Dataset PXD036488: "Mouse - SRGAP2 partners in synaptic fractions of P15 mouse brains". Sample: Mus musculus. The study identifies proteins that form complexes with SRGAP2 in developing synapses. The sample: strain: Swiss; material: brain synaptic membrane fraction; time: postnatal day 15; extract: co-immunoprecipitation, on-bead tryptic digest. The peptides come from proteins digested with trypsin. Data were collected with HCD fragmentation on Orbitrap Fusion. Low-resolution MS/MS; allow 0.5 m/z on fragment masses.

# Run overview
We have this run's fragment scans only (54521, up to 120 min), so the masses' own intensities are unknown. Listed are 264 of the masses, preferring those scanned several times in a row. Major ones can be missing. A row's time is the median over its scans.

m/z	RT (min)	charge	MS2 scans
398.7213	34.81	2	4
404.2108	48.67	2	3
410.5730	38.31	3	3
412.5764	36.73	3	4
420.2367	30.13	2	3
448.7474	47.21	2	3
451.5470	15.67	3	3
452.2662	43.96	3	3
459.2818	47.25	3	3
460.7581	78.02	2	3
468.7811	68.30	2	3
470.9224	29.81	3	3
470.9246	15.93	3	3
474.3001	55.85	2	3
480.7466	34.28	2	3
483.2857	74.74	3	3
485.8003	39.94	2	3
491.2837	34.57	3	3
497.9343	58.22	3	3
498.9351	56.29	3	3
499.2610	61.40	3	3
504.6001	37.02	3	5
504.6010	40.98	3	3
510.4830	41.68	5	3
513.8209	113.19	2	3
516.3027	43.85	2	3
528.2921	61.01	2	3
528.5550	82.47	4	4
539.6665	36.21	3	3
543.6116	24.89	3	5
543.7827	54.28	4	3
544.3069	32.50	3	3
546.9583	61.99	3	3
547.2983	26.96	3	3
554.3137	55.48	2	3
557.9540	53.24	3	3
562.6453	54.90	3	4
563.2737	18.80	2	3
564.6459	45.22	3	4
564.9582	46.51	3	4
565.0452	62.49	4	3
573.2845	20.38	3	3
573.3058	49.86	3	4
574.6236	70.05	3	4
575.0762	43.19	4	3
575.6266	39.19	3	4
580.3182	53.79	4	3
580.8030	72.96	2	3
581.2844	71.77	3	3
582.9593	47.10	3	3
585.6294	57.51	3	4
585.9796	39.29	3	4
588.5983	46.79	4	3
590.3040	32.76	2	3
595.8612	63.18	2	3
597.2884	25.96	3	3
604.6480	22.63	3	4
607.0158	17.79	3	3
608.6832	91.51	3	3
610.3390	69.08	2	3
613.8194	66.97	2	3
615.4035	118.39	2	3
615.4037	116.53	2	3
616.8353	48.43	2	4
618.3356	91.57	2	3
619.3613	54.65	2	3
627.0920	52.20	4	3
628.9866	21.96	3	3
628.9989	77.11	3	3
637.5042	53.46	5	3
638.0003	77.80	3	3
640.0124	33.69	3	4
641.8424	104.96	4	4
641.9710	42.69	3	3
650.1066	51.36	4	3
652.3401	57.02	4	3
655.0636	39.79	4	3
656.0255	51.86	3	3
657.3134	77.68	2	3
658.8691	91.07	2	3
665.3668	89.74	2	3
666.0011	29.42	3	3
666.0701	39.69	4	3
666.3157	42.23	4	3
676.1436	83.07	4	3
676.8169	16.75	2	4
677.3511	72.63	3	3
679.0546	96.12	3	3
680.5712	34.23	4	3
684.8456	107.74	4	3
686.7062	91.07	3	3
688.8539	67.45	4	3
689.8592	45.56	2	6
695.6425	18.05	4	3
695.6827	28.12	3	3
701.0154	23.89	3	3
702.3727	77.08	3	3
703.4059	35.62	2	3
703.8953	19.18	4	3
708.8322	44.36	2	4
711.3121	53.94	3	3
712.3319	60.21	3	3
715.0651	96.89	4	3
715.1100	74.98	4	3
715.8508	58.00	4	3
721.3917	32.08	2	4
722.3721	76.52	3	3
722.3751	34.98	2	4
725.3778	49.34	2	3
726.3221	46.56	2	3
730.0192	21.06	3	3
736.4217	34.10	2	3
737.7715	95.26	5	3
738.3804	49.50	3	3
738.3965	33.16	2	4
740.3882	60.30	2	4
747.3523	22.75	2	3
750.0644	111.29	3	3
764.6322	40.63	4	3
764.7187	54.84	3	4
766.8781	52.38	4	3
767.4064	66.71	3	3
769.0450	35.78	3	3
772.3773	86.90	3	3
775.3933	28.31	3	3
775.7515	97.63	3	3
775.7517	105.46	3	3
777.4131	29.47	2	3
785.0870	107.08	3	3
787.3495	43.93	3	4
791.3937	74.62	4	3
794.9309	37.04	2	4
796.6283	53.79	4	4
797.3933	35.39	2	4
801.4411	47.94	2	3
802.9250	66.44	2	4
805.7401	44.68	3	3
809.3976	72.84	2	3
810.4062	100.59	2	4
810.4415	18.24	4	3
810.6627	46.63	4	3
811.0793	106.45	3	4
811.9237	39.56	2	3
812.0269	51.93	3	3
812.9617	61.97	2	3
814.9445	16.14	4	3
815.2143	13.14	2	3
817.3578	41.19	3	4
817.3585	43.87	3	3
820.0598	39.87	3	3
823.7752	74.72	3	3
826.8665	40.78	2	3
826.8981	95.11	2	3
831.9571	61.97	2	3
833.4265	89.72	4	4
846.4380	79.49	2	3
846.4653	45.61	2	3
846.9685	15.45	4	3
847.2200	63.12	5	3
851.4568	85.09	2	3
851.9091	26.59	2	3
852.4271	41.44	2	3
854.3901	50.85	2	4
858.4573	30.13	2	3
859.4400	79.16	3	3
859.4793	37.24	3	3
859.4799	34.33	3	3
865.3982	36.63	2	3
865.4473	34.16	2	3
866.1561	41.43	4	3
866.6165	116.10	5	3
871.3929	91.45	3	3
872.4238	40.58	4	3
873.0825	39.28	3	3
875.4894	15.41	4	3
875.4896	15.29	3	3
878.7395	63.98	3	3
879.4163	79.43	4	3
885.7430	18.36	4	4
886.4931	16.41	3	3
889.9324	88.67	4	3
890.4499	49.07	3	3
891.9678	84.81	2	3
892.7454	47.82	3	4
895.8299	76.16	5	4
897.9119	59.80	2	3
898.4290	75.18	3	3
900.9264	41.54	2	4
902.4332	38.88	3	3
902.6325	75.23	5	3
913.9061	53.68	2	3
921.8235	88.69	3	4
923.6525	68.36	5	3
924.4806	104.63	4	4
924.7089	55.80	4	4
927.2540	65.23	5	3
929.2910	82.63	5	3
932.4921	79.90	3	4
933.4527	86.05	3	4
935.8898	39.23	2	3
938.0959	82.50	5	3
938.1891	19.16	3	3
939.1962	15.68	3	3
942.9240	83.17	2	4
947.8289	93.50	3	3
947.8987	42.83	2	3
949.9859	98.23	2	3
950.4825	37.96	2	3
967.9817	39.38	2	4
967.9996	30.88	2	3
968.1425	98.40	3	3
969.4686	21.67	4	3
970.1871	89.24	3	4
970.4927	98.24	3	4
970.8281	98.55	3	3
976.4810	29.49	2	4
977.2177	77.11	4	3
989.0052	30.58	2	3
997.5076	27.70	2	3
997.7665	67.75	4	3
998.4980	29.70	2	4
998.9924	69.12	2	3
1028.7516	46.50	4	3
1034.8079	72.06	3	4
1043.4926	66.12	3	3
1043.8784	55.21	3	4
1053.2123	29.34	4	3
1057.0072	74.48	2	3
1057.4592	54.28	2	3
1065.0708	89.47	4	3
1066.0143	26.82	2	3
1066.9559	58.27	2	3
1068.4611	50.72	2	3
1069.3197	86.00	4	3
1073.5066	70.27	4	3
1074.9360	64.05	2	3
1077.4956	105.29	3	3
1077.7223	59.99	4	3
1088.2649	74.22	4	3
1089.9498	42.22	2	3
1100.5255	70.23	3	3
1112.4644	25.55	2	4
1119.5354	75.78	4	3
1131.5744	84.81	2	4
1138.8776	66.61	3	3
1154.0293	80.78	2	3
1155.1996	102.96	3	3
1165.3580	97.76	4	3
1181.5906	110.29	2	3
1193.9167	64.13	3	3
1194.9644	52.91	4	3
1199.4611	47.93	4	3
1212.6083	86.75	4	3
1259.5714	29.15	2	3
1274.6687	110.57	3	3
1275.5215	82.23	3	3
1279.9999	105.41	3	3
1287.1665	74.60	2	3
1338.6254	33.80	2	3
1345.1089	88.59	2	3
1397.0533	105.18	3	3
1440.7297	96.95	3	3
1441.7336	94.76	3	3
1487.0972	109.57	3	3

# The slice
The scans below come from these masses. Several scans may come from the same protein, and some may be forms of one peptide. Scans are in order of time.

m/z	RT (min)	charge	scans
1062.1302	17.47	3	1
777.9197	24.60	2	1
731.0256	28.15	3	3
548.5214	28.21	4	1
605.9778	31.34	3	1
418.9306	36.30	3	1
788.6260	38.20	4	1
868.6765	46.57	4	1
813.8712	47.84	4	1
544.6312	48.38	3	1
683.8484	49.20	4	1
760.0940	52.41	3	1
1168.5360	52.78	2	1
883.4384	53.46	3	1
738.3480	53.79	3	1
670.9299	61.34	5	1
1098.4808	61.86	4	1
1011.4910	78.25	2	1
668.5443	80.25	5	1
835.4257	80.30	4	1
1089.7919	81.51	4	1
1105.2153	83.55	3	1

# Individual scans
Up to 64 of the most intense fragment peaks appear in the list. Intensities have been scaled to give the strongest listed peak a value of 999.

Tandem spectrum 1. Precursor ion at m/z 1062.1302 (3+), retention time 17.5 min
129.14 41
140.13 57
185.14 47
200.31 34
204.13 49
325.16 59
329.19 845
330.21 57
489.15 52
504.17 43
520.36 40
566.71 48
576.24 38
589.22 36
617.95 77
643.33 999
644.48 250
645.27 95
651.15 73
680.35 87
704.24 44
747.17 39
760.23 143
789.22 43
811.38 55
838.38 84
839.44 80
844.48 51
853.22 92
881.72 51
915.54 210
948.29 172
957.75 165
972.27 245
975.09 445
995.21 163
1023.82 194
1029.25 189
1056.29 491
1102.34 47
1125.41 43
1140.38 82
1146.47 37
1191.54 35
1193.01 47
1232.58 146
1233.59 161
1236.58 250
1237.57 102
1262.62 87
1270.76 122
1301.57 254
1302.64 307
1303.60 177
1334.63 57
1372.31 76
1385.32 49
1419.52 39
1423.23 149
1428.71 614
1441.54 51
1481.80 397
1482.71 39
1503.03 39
Peak annotations: y3 = 329.19, y8 = 760.23, y19++ = 975.09, y26++ = 1372.31, y27+++ = 957.75, b6 = 680.35, b11 = 1236.58, b23++ = 1270.76, b27++ = 1428.71, b16-H2O++ or b16-NH3++ = 853.22, y20-H2O++ or y20-NH3++ = 1023.82, parent-H2O+++ = 1056.29, b11 13C = 1237.57
Peptide matches:
#1 LSLQHTQQNADGQEDGESERNSDGSGDPGR (fairly confident)
Source protein: Carboxyl-terminal PDZ ligand of neuronal nitric oxide synthase protein (Nos1ap, Q9D3A8)

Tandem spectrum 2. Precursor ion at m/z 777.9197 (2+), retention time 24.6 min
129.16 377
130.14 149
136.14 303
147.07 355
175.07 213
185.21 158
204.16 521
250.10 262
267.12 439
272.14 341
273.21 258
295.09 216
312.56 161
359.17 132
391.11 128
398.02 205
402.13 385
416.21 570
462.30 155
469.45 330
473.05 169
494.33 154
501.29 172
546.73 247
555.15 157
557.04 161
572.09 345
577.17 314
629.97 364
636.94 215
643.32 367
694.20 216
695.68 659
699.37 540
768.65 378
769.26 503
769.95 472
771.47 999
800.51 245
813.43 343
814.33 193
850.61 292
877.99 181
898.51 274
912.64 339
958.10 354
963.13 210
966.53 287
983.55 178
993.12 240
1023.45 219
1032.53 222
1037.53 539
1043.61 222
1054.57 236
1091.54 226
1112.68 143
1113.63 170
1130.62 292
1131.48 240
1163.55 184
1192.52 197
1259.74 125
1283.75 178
Peak annotations: y1 = 175.07, y2 = 272.14, y7 = 813.43, y8 = 912.64, y9 = 983.55, y10 = 1054.57, y11++ = 577.17, b4 = 402.13, b5 = 501.29, b7 = 643.32, b13 = 1283.75, b6-NH3 = 555.15, b6 or y5 = 572.09, y9-NH3 or b10-NH3 = 966.53, parent-H2O++ = 769.26, y7 13C = 814.33
Peptide matches:
#1 SGQEVAAVIQSGRPR (confident)
Source protein: Transmembrane and coiled-coil domains protein 1 (Tmcc1, Q69ZZ6)

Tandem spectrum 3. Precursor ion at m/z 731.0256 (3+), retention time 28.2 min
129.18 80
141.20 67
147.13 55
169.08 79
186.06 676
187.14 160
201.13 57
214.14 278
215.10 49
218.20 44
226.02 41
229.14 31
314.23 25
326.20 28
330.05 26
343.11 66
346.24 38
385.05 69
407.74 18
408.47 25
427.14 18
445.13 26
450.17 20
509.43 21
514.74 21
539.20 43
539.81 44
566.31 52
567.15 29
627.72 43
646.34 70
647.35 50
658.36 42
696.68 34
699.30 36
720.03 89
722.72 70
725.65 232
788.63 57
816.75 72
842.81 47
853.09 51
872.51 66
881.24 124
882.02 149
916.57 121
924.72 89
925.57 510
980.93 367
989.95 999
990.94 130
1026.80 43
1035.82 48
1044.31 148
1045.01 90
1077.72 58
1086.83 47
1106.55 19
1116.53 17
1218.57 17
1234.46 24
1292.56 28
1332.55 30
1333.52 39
Peak annotations: y1 = 147.13, y2 = 218.20, y3 = 346.24, y4 = 509.43, y5 = 646.34, y10 = 1218.57, y13++ = 788.63, y14++ = 853.09, y15++ = 881.24, y16++ = 924.72, y17++ = 989.95, b2 = 214.14, b3 = 343.11, y1-H2O = 129.18, y2-NH3 = 201.13, b3-NH3 = 326.20, a2 = 186.06, y17-H2O++ or y17-NH3++ = 980.93
Peptide matches:
#1 NVESGEDELTSRLDHYKAK (confident)
Source protein: Serine/threonine-protein phosphatase PGAM5, mitochondrial (Pgam5, Q8BX10)

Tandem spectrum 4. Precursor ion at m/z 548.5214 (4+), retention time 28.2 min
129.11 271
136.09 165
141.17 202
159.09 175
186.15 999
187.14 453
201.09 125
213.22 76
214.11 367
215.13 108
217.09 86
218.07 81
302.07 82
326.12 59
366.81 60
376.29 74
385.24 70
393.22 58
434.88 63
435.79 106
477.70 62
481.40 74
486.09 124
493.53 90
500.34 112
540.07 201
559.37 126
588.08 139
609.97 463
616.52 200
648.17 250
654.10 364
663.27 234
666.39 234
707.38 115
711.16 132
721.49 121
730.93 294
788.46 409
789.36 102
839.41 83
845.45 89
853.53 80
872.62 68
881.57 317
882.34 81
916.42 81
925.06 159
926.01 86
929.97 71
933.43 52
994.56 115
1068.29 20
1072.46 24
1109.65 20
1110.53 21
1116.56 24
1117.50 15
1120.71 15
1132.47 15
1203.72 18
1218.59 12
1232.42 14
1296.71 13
The same neutral mass as scan 3, in a different charge state and at about the same time. Recurring here: that scan's b2, y10, y13++, y15++ and y16++.
Peak annotations: y9++ = 559.37, y10 = 1218.59, y10++ = 609.97, y11++ = 666.39, y12++ = 730.93, y13++ = 788.46, y15++ = 881.57, y16++ = 925.06, b2 = 214.11, y1-H2O = 129.11, y2-NH3 = 201.09, y15-H2O++ = 872.62, y17-H2O+++ = 654.10, b3-NH3 = 326.12, a2 = 186.15, imm(Y) = 136.09
Peptide matches:
#1 NVESGEDELTSRLDHYKAK (confident)
Source protein: Serine/threonine-protein phosphatase PGAM5, mitochondrial (Pgam5, Q8BX10)

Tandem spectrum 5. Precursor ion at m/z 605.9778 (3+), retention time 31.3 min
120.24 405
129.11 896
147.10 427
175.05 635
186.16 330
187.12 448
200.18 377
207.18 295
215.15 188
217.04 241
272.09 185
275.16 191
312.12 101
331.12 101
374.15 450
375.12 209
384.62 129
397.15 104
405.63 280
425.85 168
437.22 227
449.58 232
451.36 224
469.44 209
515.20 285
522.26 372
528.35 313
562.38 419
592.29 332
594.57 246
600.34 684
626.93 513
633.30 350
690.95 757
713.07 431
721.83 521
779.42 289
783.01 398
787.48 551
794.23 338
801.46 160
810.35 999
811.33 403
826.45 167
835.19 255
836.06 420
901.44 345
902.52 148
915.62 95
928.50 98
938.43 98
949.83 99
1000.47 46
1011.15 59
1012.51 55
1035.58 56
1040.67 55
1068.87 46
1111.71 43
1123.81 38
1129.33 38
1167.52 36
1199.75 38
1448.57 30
Peak annotations: y1 = 147.10, y3 = 275.16, y4 = 374.15, y8 = 787.48, y9 = 915.62, y11++ = 592.29, y14++ = 801.46, b2 = 215.15, b5 = 633.30, b7 = 901.44, b7++ = 451.36, b8++ = 515.20, b10 = 1199.75, b12++ = 721.83, b15++ = 835.19, y1-H2O = 129.11, y2-H2O = 200.18, y10-NH3 = 1035.58, b8-NH3 = 1012.51, b12-H2O++ = 713.07, b15-H2O++ = 826.45, a2 = 187.12, imm(F) = 120.24, b7 13C = 902.52
Peptide matches:
#1 DVFRDMHQGLKDVGAK (confident)
Source protein: Transmembrane and coiled-coil domains protein 1 (Tmcc1, Q69ZZ6)

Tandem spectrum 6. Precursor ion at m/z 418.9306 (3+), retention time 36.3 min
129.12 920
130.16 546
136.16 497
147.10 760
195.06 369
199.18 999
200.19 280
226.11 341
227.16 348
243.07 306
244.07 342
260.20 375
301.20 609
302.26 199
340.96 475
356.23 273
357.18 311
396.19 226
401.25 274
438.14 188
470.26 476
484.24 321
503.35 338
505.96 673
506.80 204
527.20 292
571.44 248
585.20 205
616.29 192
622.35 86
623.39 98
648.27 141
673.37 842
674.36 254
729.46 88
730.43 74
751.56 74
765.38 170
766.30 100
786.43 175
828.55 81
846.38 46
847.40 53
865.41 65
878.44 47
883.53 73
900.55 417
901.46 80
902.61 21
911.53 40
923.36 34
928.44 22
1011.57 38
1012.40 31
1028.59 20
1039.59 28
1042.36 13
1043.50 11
Peak annotations: y1 = 147.10, y2 = 260.20, y4 = 503.35, y5 = 616.29, y6 = 673.37, y7 = 786.43, y8 = 900.55, y8+++ = 301.20, y9 = 1028.59, y10++ = 571.44, b2 = 227.16, y1-H2O = 129.12, y8-NH3 = 883.53, y9-NH3 = 1011.57, b6-NH3 = 622.35, a2 = 199.18, y6 13C = 674.36, y8 13C = 901.46, y9-NH3 13C = 1012.40
Peptide matches:
#1 LLQNIGIDKIK (confident)
Source protein: Zinc transporter ZIP6 (Slc39a6, Q8C145)

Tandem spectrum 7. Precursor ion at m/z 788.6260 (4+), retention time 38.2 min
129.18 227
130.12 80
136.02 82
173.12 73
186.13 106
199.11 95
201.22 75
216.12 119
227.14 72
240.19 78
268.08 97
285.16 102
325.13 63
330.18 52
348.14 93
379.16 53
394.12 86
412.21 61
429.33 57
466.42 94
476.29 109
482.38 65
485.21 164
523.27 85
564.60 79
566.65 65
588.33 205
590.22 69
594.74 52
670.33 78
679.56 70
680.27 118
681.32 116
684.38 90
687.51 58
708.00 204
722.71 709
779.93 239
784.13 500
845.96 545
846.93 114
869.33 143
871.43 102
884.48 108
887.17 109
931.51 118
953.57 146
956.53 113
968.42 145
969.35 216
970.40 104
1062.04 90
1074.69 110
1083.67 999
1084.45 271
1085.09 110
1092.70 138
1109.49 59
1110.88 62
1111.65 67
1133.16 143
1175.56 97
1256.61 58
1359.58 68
Peak annotations: y13 = 1175.56, y13++ = 588.33, y15 = 1359.58, y15++ = 680.27, y18++ = 845.96, y18+++ = 564.60, y20++ = 953.57, y22+++ = 722.71, y23++ = 1133.16, y29+++ = 956.53, b2 = 186.13, b3 = 285.16, b5 = 429.33, b7 = 687.51, b15++ = 779.93, y1-H2O = 129.18, y2-H2O = 216.12, y22-H2O++ = 1074.69, b3-NH3 = 268.08, b4-NH3 = 325.13, b5-NH3 = 412.21, b7-NH3 = 670.33, b9-H2O = 869.33, b10-H2O = 968.42, b10-NH3 = 969.35, y22++ or b11 = 1083.67, parent-H2O++++ = 784.13, imm(Y) = 136.02, b10-NH3 13C = 970.40
Peptide matches:
#1 QGVGSEESLVPYSKPSFPSPGGHSSSGTSSSK (fairly confident)
Source protein: Roundabout homolog 2 (Robo2, Q7TPD3)

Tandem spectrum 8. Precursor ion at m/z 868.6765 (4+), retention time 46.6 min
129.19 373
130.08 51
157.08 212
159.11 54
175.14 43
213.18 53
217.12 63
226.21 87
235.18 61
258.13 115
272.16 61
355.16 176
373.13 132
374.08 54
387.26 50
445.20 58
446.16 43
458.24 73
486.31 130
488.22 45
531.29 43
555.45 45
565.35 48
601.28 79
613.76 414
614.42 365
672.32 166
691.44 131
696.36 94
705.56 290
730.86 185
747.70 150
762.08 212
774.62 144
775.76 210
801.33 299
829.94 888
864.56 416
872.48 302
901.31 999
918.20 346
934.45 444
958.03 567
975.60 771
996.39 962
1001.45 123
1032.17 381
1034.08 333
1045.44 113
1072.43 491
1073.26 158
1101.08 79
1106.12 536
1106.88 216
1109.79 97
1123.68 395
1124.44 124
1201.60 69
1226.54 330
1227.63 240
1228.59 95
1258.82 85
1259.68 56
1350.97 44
Peak annotations: y1 = 175.14, y2 = 272.16, y5 = 531.29, y8 = 872.48, y9 = 1001.45, y11 = 1226.54, y11++ = 613.76, y13++ = 730.86, y14++ = 774.62, y17++ = 918.20, y18++ = 975.60, y19++ = 1032.17, y23+++ = 801.33, y24++ = 1258.82, y26++ = 1350.97, y26+++ = 901.31, y27+++ = 934.45, y28+++ = 958.03, y29+++ = 996.39, y30+++ = 1034.08, y31+++ = 1072.43, y32+++ = 1106.12, b2 = 157.08, b3 = 258.13, b4 = 373.13, b5 = 486.31, b6 = 601.28, b7 = 672.32, b15++ = 705.56, b16++ = 762.08, b23++ = 1123.68, b4-H2O = 355.16, a2 = 129.19, a5 = 458.24, parent-H2O++++ = 864.56, y11 13C = 1227.63
Peptide matches:
#1 GVTDLDAVGKDGGSHIDSTVSPHPQEPMLTASPR (confident)
Source protein: Carboxyl-terminal PDZ ligand of neuronal nitric oxide synthase protein (Nos1ap, Q9D3A8)

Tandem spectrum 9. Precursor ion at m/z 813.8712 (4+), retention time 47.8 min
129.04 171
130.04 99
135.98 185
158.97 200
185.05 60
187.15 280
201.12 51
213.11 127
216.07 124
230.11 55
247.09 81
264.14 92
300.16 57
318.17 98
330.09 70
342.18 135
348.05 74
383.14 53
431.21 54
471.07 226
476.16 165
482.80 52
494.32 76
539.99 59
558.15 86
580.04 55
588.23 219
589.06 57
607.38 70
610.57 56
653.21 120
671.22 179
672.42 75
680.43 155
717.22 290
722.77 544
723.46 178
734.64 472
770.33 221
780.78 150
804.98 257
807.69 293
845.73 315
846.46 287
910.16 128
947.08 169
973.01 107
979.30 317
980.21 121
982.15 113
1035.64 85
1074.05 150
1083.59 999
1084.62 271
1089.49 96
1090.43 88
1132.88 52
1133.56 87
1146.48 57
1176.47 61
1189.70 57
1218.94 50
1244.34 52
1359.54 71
Peak annotations: y7 = 653.21, y10++ = 482.80, y12++ = 539.99, y13++ = 588.23, y15 = 1359.54, y15++ = 680.43, y18++ = 845.73, y19++ = 910.16, y22++ = 1083.59, y22+++ = 722.77, y23++ = 1132.88, y24++ = 1189.70, y29+++ = 979.30, b2 = 187.15, b3 = 318.17, y1-H2O = 129.04, y2-H2O = 216.07, b3-H2O = 300.16, b7-H2O = 770.33, a2 = 158.97, imm(Y) = 135.98
Peptide matches:
#1 EGMPDEESLVPYSKPSFPSPGGHSSSGTSSSK (fairly confident)
Source protein: a variant or close relative of Roundabout homolog 2 (Robo2, Q7TPD3)

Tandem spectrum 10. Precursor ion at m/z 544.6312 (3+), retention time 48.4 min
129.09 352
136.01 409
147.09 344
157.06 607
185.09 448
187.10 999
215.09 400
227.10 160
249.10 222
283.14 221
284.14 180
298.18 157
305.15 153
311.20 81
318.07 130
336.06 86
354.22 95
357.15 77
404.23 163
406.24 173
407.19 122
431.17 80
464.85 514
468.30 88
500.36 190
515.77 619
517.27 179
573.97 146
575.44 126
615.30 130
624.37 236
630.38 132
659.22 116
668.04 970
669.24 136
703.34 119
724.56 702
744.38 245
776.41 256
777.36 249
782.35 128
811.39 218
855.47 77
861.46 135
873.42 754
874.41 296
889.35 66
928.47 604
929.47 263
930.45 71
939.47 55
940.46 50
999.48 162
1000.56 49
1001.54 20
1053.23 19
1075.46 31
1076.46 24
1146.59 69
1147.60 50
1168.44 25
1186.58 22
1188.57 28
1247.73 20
Peak annotations: y1 = 147.09, y4 = 575.44, y5 = 703.34, y7 = 928.47, y7++ = 464.85, y8 = 999.48, y8++ = 500.36, y9 = 1146.59, y9++ = 573.97, y10 = 1247.73, y10++ = 624.37, y11++ = 668.04, y12++ = 724.56, y13+++ = 515.77, b2 = 185.09, b3 = 298.18, b11 = 1186.58, y1-H2O = 129.09, b5-H2O = 468.30, b11-H2O = 1168.44, a2 = 157.06, a4 = 357.15, b6-H2O or y10-H2O++ = 615.30, y8 13C = 1000.56, y9 13C = 1147.60
Peptide matches:
#1 SPLSTFAPQKEWIK (confident)
Source protein: Protocadherin 9 (Pcdh9, F8VPK8)

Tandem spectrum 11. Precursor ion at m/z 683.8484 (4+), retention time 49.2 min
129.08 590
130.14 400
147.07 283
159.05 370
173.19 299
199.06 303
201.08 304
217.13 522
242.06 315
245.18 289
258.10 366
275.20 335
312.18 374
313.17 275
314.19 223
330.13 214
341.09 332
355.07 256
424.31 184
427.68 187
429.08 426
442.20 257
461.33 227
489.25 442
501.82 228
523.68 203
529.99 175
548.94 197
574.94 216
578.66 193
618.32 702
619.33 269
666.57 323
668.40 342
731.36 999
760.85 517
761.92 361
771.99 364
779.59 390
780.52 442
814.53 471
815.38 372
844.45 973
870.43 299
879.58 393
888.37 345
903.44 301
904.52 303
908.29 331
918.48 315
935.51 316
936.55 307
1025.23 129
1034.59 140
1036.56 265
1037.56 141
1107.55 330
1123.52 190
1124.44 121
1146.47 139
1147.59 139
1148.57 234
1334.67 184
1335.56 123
Peak annotations: y1 = 147.07, y2 = 275.20, y4 = 489.25, y4++ = 245.18, y5 = 618.32, y6 = 731.36, y7 = 844.45, y16++ = 918.48, y20++ = 1146.47, b2 = 201.08, b4 = 442.20, b16++ = 888.37, y1-H2O = 129.08, y9++ or b14+++ = 529.99, y5 13C = 619.33
Peptide matches:
#1 EAIQPKDDKNTMTDSTILLEDVQK (confident)
Source protein: Unconventional myosin-Va (Myo5a, Q99104)

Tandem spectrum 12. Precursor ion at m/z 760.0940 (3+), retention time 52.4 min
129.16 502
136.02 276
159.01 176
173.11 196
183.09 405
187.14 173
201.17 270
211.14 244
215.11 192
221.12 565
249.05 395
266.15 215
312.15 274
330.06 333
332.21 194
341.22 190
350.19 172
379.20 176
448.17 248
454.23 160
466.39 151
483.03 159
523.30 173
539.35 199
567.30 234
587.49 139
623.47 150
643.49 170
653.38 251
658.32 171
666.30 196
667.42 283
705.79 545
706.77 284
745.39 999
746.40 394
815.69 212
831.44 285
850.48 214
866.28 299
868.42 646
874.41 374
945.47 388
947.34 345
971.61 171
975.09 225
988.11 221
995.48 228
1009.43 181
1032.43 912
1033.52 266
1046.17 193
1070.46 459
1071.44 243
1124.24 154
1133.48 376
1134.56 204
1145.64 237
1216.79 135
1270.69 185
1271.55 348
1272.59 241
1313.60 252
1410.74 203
Peak annotations: y4 = 448.17, y7 = 745.39, y8 = 874.41, y9 = 945.47, y10 = 1032.43, y11 = 1145.64, y13 = 1313.60, y14 = 1410.74, y14++ = 705.79, y19++ = 975.09, b3 = 330.06, b8 = 868.42, b11 = 1133.48, b11++ = 567.30, b13++ = 667.42, b3-H2O = 312.15, b13-H2O++ = 658.32, b17-H2O++ or b8-H2O = 850.48, y7 13C = 746.40, y10 13C = 1033.52, b11 13C = 1134.56
Peptide matches:
#1 NSQPVKTLPPAISAEPSITLSK (confident)
Source protein: Protein LYRIC (Mtdh, Q80WJ7)

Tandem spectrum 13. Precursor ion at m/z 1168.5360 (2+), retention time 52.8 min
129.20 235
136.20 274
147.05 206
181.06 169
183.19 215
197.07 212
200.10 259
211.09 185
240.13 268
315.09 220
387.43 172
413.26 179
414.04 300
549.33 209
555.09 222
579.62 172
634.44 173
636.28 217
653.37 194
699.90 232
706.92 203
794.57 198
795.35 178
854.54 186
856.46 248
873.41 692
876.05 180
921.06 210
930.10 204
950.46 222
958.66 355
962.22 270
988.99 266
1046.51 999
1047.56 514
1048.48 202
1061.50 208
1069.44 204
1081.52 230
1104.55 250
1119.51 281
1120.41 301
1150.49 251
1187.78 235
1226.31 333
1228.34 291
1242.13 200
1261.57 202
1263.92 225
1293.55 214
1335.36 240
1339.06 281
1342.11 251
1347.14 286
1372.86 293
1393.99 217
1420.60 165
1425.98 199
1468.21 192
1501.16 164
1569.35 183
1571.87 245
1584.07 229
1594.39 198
Peak annotations: y1 = 147.05, y6 = 634.44, y9 = 873.41, y20++ = 962.22, y23++ = 1104.55, b2 = 200.10, b3 = 315.09, b4 = 414.04, b7 = 653.37, b11 = 1119.51, b13 = 1261.57, y1-H2O = 129.20, y9-NH3 = 856.46, b2-NH3 = 183.19, b7-NH3 = 636.28, b10-H3PO4 = 950.46, b23-H3PO4++ = 1046.51
Peptide matches:
#1 QADVPAAVT(ph)DAAATTPAAEDAATK (leaning)
#2 QADVPAAVTDAAATT(ph)PAAEDAATK (doubtful)
These differ only in where the modification sits.
Source protein: Neuromodulin (Gap43, P06837), if the peptide is right

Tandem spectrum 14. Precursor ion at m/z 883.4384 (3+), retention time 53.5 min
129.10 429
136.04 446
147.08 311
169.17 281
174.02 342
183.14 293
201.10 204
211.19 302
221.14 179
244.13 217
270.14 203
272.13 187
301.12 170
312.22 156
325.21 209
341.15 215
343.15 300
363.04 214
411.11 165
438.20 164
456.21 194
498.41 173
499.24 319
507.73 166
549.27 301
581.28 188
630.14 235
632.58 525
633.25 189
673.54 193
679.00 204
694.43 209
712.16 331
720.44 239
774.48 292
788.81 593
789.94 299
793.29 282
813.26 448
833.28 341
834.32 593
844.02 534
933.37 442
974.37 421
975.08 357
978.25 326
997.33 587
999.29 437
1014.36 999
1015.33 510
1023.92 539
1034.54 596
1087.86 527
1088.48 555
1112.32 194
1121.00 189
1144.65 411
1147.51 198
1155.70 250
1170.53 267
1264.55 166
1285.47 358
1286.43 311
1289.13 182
Peak annotations: y1 = 147.08, y3 = 363.04, y4 = 549.27, y7 = 720.44, y8 = 834.32, y9 = 933.37, y10 = 1034.54, y11 = 1147.51, y18++ = 974.37, y19++ = 1023.92, y20++ = 1088.48, b12++ = 630.14, b13++ = 694.43, y1-H2O = 129.10, b4-H2O = 343.15, b5-H2O = 456.21, b11 or y21++ = 1144.65
Peptide matches:
#1 GDSTLQVSSRLNENLTVNGGGWSEK (confident)
Source protein: Protein LYRIC (Mtdh, Q80WJ7)

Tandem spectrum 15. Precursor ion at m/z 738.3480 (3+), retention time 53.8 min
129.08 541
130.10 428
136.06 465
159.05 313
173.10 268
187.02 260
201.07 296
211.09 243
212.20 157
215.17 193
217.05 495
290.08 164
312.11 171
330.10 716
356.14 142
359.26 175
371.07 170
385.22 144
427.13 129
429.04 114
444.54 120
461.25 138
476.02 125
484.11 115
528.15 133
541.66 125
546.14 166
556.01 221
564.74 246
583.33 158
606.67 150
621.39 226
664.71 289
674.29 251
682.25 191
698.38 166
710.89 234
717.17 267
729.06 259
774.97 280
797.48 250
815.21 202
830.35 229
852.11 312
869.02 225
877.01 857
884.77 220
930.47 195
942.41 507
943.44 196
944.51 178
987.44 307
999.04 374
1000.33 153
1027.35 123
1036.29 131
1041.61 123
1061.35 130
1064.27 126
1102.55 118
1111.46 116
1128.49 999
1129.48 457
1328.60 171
Peak annotations: y6 = 546.14, y7 = 674.29, y11 = 1128.49, y11++ = 564.74, y12++ = 621.39, y13 = 1328.60, y13++ = 664.71, y15++ = 774.97, y17++ = 877.01, y18++ = 942.41, y19++ = 999.04, b2 = 217.05, b3 = 330.10, b4 = 461.25, y1-H2O = 129.08, y2-NH3 = 187.02, y6-H2O = 528.15, b3-H2O = 312.11, imm(Y) = 136.06, y11 13C = 1129.48
Peptide matches:
#1 TDLMGFGYSLPDQNKGNNGGK (fairly confident)
Source protein: Roundabout homolog 2 (Robo2, Q7TPD3)

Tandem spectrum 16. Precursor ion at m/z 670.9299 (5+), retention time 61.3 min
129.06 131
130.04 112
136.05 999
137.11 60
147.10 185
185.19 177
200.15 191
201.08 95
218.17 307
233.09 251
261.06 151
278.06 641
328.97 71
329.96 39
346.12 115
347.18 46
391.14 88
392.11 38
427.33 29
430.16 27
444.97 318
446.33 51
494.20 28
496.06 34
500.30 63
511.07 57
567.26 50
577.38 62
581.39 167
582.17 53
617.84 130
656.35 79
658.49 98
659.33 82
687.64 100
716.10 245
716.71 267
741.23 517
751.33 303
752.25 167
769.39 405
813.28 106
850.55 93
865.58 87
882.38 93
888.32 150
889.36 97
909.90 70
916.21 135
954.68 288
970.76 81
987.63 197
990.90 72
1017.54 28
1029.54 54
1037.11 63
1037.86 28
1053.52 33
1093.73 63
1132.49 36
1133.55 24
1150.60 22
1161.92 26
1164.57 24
Peak annotations: y1 = 147.10, y2 = 218.17, y4 = 494.20, y5 = 581.39, y7 = 751.33, y8 = 888.32, y8++ = 444.97, y11++ = 617.84, y15++ = 865.58, y17++ = 970.76, y21+++ = 813.28, y24+++ = 916.21, y25+++ = 954.68, y26+++ = 987.63, b2 = 278.06, b3 = 391.14, b9 = 1029.54, y1-H2O = 129.06, y2-H2O = 200.15, b2-NH3 = 261.06, imm(Y) = 136.05, y7 13C = 752.25, y8 13C = 889.36
Peptide matches:
#1 YNLVDDGHDLRIPLHNEDAFQHGISFEAK (confident)
Source protein: Carboxyl-terminal PDZ ligand of neuronal nitric oxide synthase protein (Nos1ap, Q9D3A8)

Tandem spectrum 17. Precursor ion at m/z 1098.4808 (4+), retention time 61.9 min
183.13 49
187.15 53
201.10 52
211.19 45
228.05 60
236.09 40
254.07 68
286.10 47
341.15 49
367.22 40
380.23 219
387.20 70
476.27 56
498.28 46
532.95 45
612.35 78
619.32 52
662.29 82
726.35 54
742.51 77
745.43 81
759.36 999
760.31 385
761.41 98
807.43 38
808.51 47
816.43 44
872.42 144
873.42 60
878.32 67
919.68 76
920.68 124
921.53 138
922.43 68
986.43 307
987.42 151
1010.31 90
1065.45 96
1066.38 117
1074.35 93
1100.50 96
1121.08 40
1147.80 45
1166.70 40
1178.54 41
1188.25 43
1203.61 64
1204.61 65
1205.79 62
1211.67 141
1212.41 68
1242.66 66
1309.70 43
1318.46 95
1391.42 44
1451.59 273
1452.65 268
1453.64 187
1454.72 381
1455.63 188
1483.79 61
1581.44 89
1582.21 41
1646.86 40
Peak annotations: y4 = 476.27, y6 = 662.29, y7 = 759.36, y7++ = 380.23, y8 = 872.42, y9 = 986.43, y14 = 1483.79, b4++ = 236.09, b10++ = 619.32, b17++ = 1010.31, b18++ = 1074.35, b20++ = 1203.61, b22++ = 1318.46, b25++ = 1454.72, b29++ = 1646.86, b32+++ = 1211.67, y23-H2O++ = 1242.66, b18-H2O++ = 1065.45, b28-H2O++ or b28-NH3++ = 1581.44, y7 13C = 760.31, y8 13C = 873.42, y9 13C = 987.42
Peptide matches:
#1 RGEKDETEYEYSGSEEEEEENDSGEPSSILNLPGESTLR (fairly confident)
Source protein: Traf2 and NCK-interacting protein kinase (Tnik, P83510)

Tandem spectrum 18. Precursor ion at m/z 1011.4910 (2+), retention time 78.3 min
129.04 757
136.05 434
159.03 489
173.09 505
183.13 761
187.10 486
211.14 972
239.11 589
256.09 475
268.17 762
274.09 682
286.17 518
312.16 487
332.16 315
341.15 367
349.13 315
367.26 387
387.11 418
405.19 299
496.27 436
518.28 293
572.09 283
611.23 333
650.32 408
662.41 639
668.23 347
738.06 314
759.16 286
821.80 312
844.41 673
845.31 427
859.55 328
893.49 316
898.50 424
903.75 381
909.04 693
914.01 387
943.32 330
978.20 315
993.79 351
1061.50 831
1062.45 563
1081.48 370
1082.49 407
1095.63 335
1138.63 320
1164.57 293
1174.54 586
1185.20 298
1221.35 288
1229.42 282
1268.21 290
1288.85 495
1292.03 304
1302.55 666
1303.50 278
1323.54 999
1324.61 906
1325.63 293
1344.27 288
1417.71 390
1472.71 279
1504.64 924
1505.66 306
Peak annotations: y3 = 349.13, y4 = 496.27, y5 = 611.23, y8 = 898.50, y9 = 1061.50, y10 = 1174.54, y12 = 1302.55, y13 = 1417.71, y14 = 1504.64, b2 = 173.09, b3 = 274.09, b4 = 405.19, b5 = 518.28, y1-H2O = 129.04, b3-H2O = 256.09, b4-H2O = 387.11, b8-H2O = 759.16, imm(Y) = 136.05, y9 13C = 1062.45, y12 13C = 1303.50, y14 13C = 1505.66
Peptide matches:
#1 TATMLSDGAIYSSIDFTTK (confident)
Source protein: Roundabout homolog 2 (Robo2, Q7TPD3)

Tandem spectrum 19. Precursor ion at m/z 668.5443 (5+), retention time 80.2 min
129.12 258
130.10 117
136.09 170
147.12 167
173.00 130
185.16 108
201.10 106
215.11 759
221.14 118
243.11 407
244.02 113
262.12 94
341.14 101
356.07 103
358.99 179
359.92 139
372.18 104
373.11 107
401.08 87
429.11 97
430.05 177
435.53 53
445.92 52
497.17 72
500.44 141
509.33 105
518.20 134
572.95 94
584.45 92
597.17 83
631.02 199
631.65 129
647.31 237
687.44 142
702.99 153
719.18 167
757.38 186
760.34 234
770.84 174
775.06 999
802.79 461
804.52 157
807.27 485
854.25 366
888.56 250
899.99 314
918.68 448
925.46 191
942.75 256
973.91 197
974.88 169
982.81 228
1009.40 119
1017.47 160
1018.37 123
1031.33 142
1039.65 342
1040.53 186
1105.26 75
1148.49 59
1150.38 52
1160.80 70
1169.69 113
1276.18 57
Peak annotations: y1 = 147.12, y2 = 262.12, y4 = 518.20, y5 = 647.31, y6 = 760.34, y7 = 888.56, y8 = 1017.47, y8++ = 509.33, y9 = 1148.49, y13++ = 802.79, y21+++ = 854.25, y22+++ = 899.99, y23+++ = 942.75, y25+++ = 1009.40, b2 = 243.11, b4 = 401.08, b16++ = 925.46, b18++ = 1039.65, b20+++ = 775.06, y1-H2O = 129.12, y3-H2O = 372.18, y19-H2O++ = 1150.38, b5-NH3 = 497.17, b8-H2O++ = 445.92, a2 = 215.11, y3-NH3 or a4 = 373.11, y8 13C = 1018.37
Peptide matches:
#1 IEASLQHEITRLTNENLDLMEQLEKQDK (confident)
Source protein: a variant or close relative of Unconventional myosin-Va (Myo5a, Q99104)

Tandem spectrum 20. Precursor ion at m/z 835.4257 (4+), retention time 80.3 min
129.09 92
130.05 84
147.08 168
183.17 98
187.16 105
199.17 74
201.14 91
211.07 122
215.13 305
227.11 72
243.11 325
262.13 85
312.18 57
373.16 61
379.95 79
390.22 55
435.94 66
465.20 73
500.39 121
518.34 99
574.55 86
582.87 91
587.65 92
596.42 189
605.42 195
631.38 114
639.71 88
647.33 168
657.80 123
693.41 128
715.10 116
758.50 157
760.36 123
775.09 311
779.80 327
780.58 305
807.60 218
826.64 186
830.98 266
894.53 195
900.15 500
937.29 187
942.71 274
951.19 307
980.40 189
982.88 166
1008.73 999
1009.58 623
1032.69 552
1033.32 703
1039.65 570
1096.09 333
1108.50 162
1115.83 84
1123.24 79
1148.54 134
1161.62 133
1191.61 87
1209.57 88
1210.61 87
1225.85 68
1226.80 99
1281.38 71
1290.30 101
The same neutral mass as scan 19, at another charge and at about the same time. Recurring here: scan 19's y1, y2, y4, y5, y6, y9, y22+++ and y23+++.
Peak annotations: y1 = 147.08, y2 = 262.13, y3 = 390.22, y4 = 518.34, y5 = 647.33, y6 = 760.36, y9 = 1148.54, y22+++ = 900.15, y23+++ = 942.71, y24+++ = 980.40, y26+++ = 1033.32, b2 = 243.11, b11++ = 639.71, b18++ = 1039.65, b18+++ = 693.41, b19++ = 1096.09, b20++ = 1161.62, b20+++ = 775.09, b21++ = 1225.85, b22++ = 1290.30, y1-H2O = 129.09, a2 = 215.13, parent-H2O++++ = 830.98
Peptide matches:
#1 IEASLQHEITRLTNENLDLMEQLEKQDK (confident)
Source protein: a variant or close relative of Unconventional myosin-Va (Myo5a, Q99104)

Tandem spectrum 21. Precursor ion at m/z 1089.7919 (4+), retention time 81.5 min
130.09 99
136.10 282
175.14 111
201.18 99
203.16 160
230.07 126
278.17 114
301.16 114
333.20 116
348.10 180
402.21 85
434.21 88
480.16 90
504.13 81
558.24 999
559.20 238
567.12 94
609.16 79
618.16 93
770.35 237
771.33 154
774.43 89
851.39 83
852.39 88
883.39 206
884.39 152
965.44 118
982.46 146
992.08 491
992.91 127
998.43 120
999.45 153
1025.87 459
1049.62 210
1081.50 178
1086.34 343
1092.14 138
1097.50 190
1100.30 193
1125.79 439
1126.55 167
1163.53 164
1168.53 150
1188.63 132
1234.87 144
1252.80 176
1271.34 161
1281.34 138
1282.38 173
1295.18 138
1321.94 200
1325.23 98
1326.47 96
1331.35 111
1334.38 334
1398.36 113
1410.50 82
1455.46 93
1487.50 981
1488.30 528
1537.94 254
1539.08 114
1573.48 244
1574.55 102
Peak annotations: y2 = 333.20, y4 = 558.24, y6 = 770.35, y7 = 883.39, y8 = 998.43, y9 = 1097.50, y10 = 1168.53, y13++ = 774.43, y19++ = 1100.30, y22++ = 1271.34, y23++ = 1321.94, y26++ = 1487.50, y26+++ = 992.08, y27++ = 1537.94, y28++ = 1573.48, y29+++ = 1092.14, y30+++ = 1125.79, y31+++ = 1163.53, b2 = 203.16, b4 = 480.16, b5 = 567.12, b9 = 982.46, y1-NH3 = 130.09, b3-H2O = 348.10, b8-H2O = 851.39, b9-NH3 = 965.44, a2 = 175.14, b28+++ or y27+++ = 1025.87, imm(Y) = 136.10, y4 13C = 559.20, y6 13C = 771.33
Peptide matches:
#1 TTYNSSSQITQATPYATTQILHSNSIHELAVDLPDPQWK (confident)
Source protein: Roundabout homolog 2 (Robo2, Q7TPD3)

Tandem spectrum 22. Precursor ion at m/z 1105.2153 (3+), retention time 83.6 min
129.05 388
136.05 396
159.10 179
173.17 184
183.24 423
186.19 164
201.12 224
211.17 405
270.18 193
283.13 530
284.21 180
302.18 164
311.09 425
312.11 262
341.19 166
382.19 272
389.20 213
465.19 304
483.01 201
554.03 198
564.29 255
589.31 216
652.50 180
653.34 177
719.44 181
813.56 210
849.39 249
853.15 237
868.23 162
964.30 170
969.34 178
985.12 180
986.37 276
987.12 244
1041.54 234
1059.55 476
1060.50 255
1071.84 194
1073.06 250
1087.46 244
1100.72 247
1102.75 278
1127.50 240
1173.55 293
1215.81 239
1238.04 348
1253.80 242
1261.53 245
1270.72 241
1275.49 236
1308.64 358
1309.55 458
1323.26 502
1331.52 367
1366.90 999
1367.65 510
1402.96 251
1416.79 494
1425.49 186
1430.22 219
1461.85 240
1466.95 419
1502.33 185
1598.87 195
Peak annotations: y4 = 389.20, y6 = 589.31, y8 = 849.39, y10 = 1059.55, y11 = 1173.55, y13 = 1331.52, y20++ = 1071.84, y23++ = 1215.81, y26++ = 1323.26, y27++ = 1366.90, y29++ = 1466.95, y30++ = 1502.33, b2 = 311.09, b3 = 382.19, y1-H2O = 129.05, y2-NH3 = 201.12, y10-H2O = 1041.54, b4-H2O = 465.19, b5-H2O = 564.29, a2 = 283.13, imm(Y) = 136.05, y10 13C = 1060.50
Peptide matches:
#1 YFATVSGSASEANVEEKVLASNPIMESIGNAK (fairly confident)
Source protein: Unconventional myosin-Va (Myo5a, Q99104)

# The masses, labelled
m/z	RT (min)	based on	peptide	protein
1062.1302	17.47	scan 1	LSLQHTQQNADGQEDGESERNSDGSGDPGR	Nos1ap
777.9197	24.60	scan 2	SGQEVAAVIQSGRPR	Tmcc1
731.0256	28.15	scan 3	NVESGEDELTSRLDHYKAK	Pgam5
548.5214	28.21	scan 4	NVESGEDELTSRLDHYKAK	Pgam5
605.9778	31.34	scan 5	DVFRDMHQGLKDVGAK	Tmcc1
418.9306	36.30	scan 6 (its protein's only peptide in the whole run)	LLQNIGIDKIK	Slc39a6 (rests on one peptide)
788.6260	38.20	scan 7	QGVGSEESLVPYSKPSFPSPGGHSSSGTSSSK	Robo2
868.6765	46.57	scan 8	GVTDLDAVGKDGGSHIDSTVSPHPQEPMLTASPR	Nos1ap
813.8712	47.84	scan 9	EGMPDEESLVPYSKPSFPSPGGHSSSGTSSSK	a variant or close relative of Robo2
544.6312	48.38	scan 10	SPLSTFAPQKEWIK	Pcdh9
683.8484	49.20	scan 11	EAIQPKDDKNTMTDSTILLEDVQK	Myo5a
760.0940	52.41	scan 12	NSQPVKTLPPAISAEPSITLSK	Mtdh
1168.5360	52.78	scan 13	QADVPAAVT(ph)DAAATTPAAEDAATK (uncertain)	Gap43, if the peptide is right
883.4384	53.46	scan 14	GDSTLQVSSRLNENLTVNGGGWSEK	Mtdh
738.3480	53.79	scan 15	TDLMGFGYSLPDQNKGNNGGK	Robo2
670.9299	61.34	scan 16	YNLVDDGHDLRIPLHNEDAFQHGISFEAK	Nos1ap
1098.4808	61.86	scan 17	RGEKDETEYEYSGSEEEEEENDSGEPSSILNLPGESTLR	Tnik
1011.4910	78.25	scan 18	TATMLSDGAIYSSIDFTTK	Robo2
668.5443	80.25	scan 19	IEASLQHEITRLTNENLDLMEQLEKQDK	a variant or close relative of Myo5a
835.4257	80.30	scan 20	IEASLQHEITRLTNENLDLMEQLEKQDK	a variant or close relative of Myo5a
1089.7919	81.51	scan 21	TTYNSSSQITQATPYATTQILHSNSIHELAVDLPDPQWK	Robo2
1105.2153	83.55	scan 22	YFATVSGSASEANVEEKVLASNPIMESIGNAK	Myo5a

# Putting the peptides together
- Scans 1, 8 and 16: 3 peptides of Carboxyl-terminal PDZ ligand of neuronal nitric oxide synthase protein (Nos1ap, Q9D3A8). These scans cover residues 7-35, 166-195 and 231-264 of its 503 residues.
- Scans 2 and 5: 2 peptides of Transmembrane and coiled-coil domains protein 1 (Tmcc1, Q69ZZ6). These scans cover residues 141-155 and 316-331 of its 649 residues.
- Scans 7, 9, 15, 18 and 21: 5 peptides of Roundabout homolog 2 (Robo2, Q7TPD3) or of its close relatives.
- Scans 11, 19, 20 and 22: 3 peptides of Unconventional myosin-Va (Myo5a, Q99104) or of its close relatives.
- Scans 12 and 14: 2 peptides of Protein LYRIC (Mtdh, Q80WJ7). These scans cover residues 264-288 and 502-523 of its 579 residues.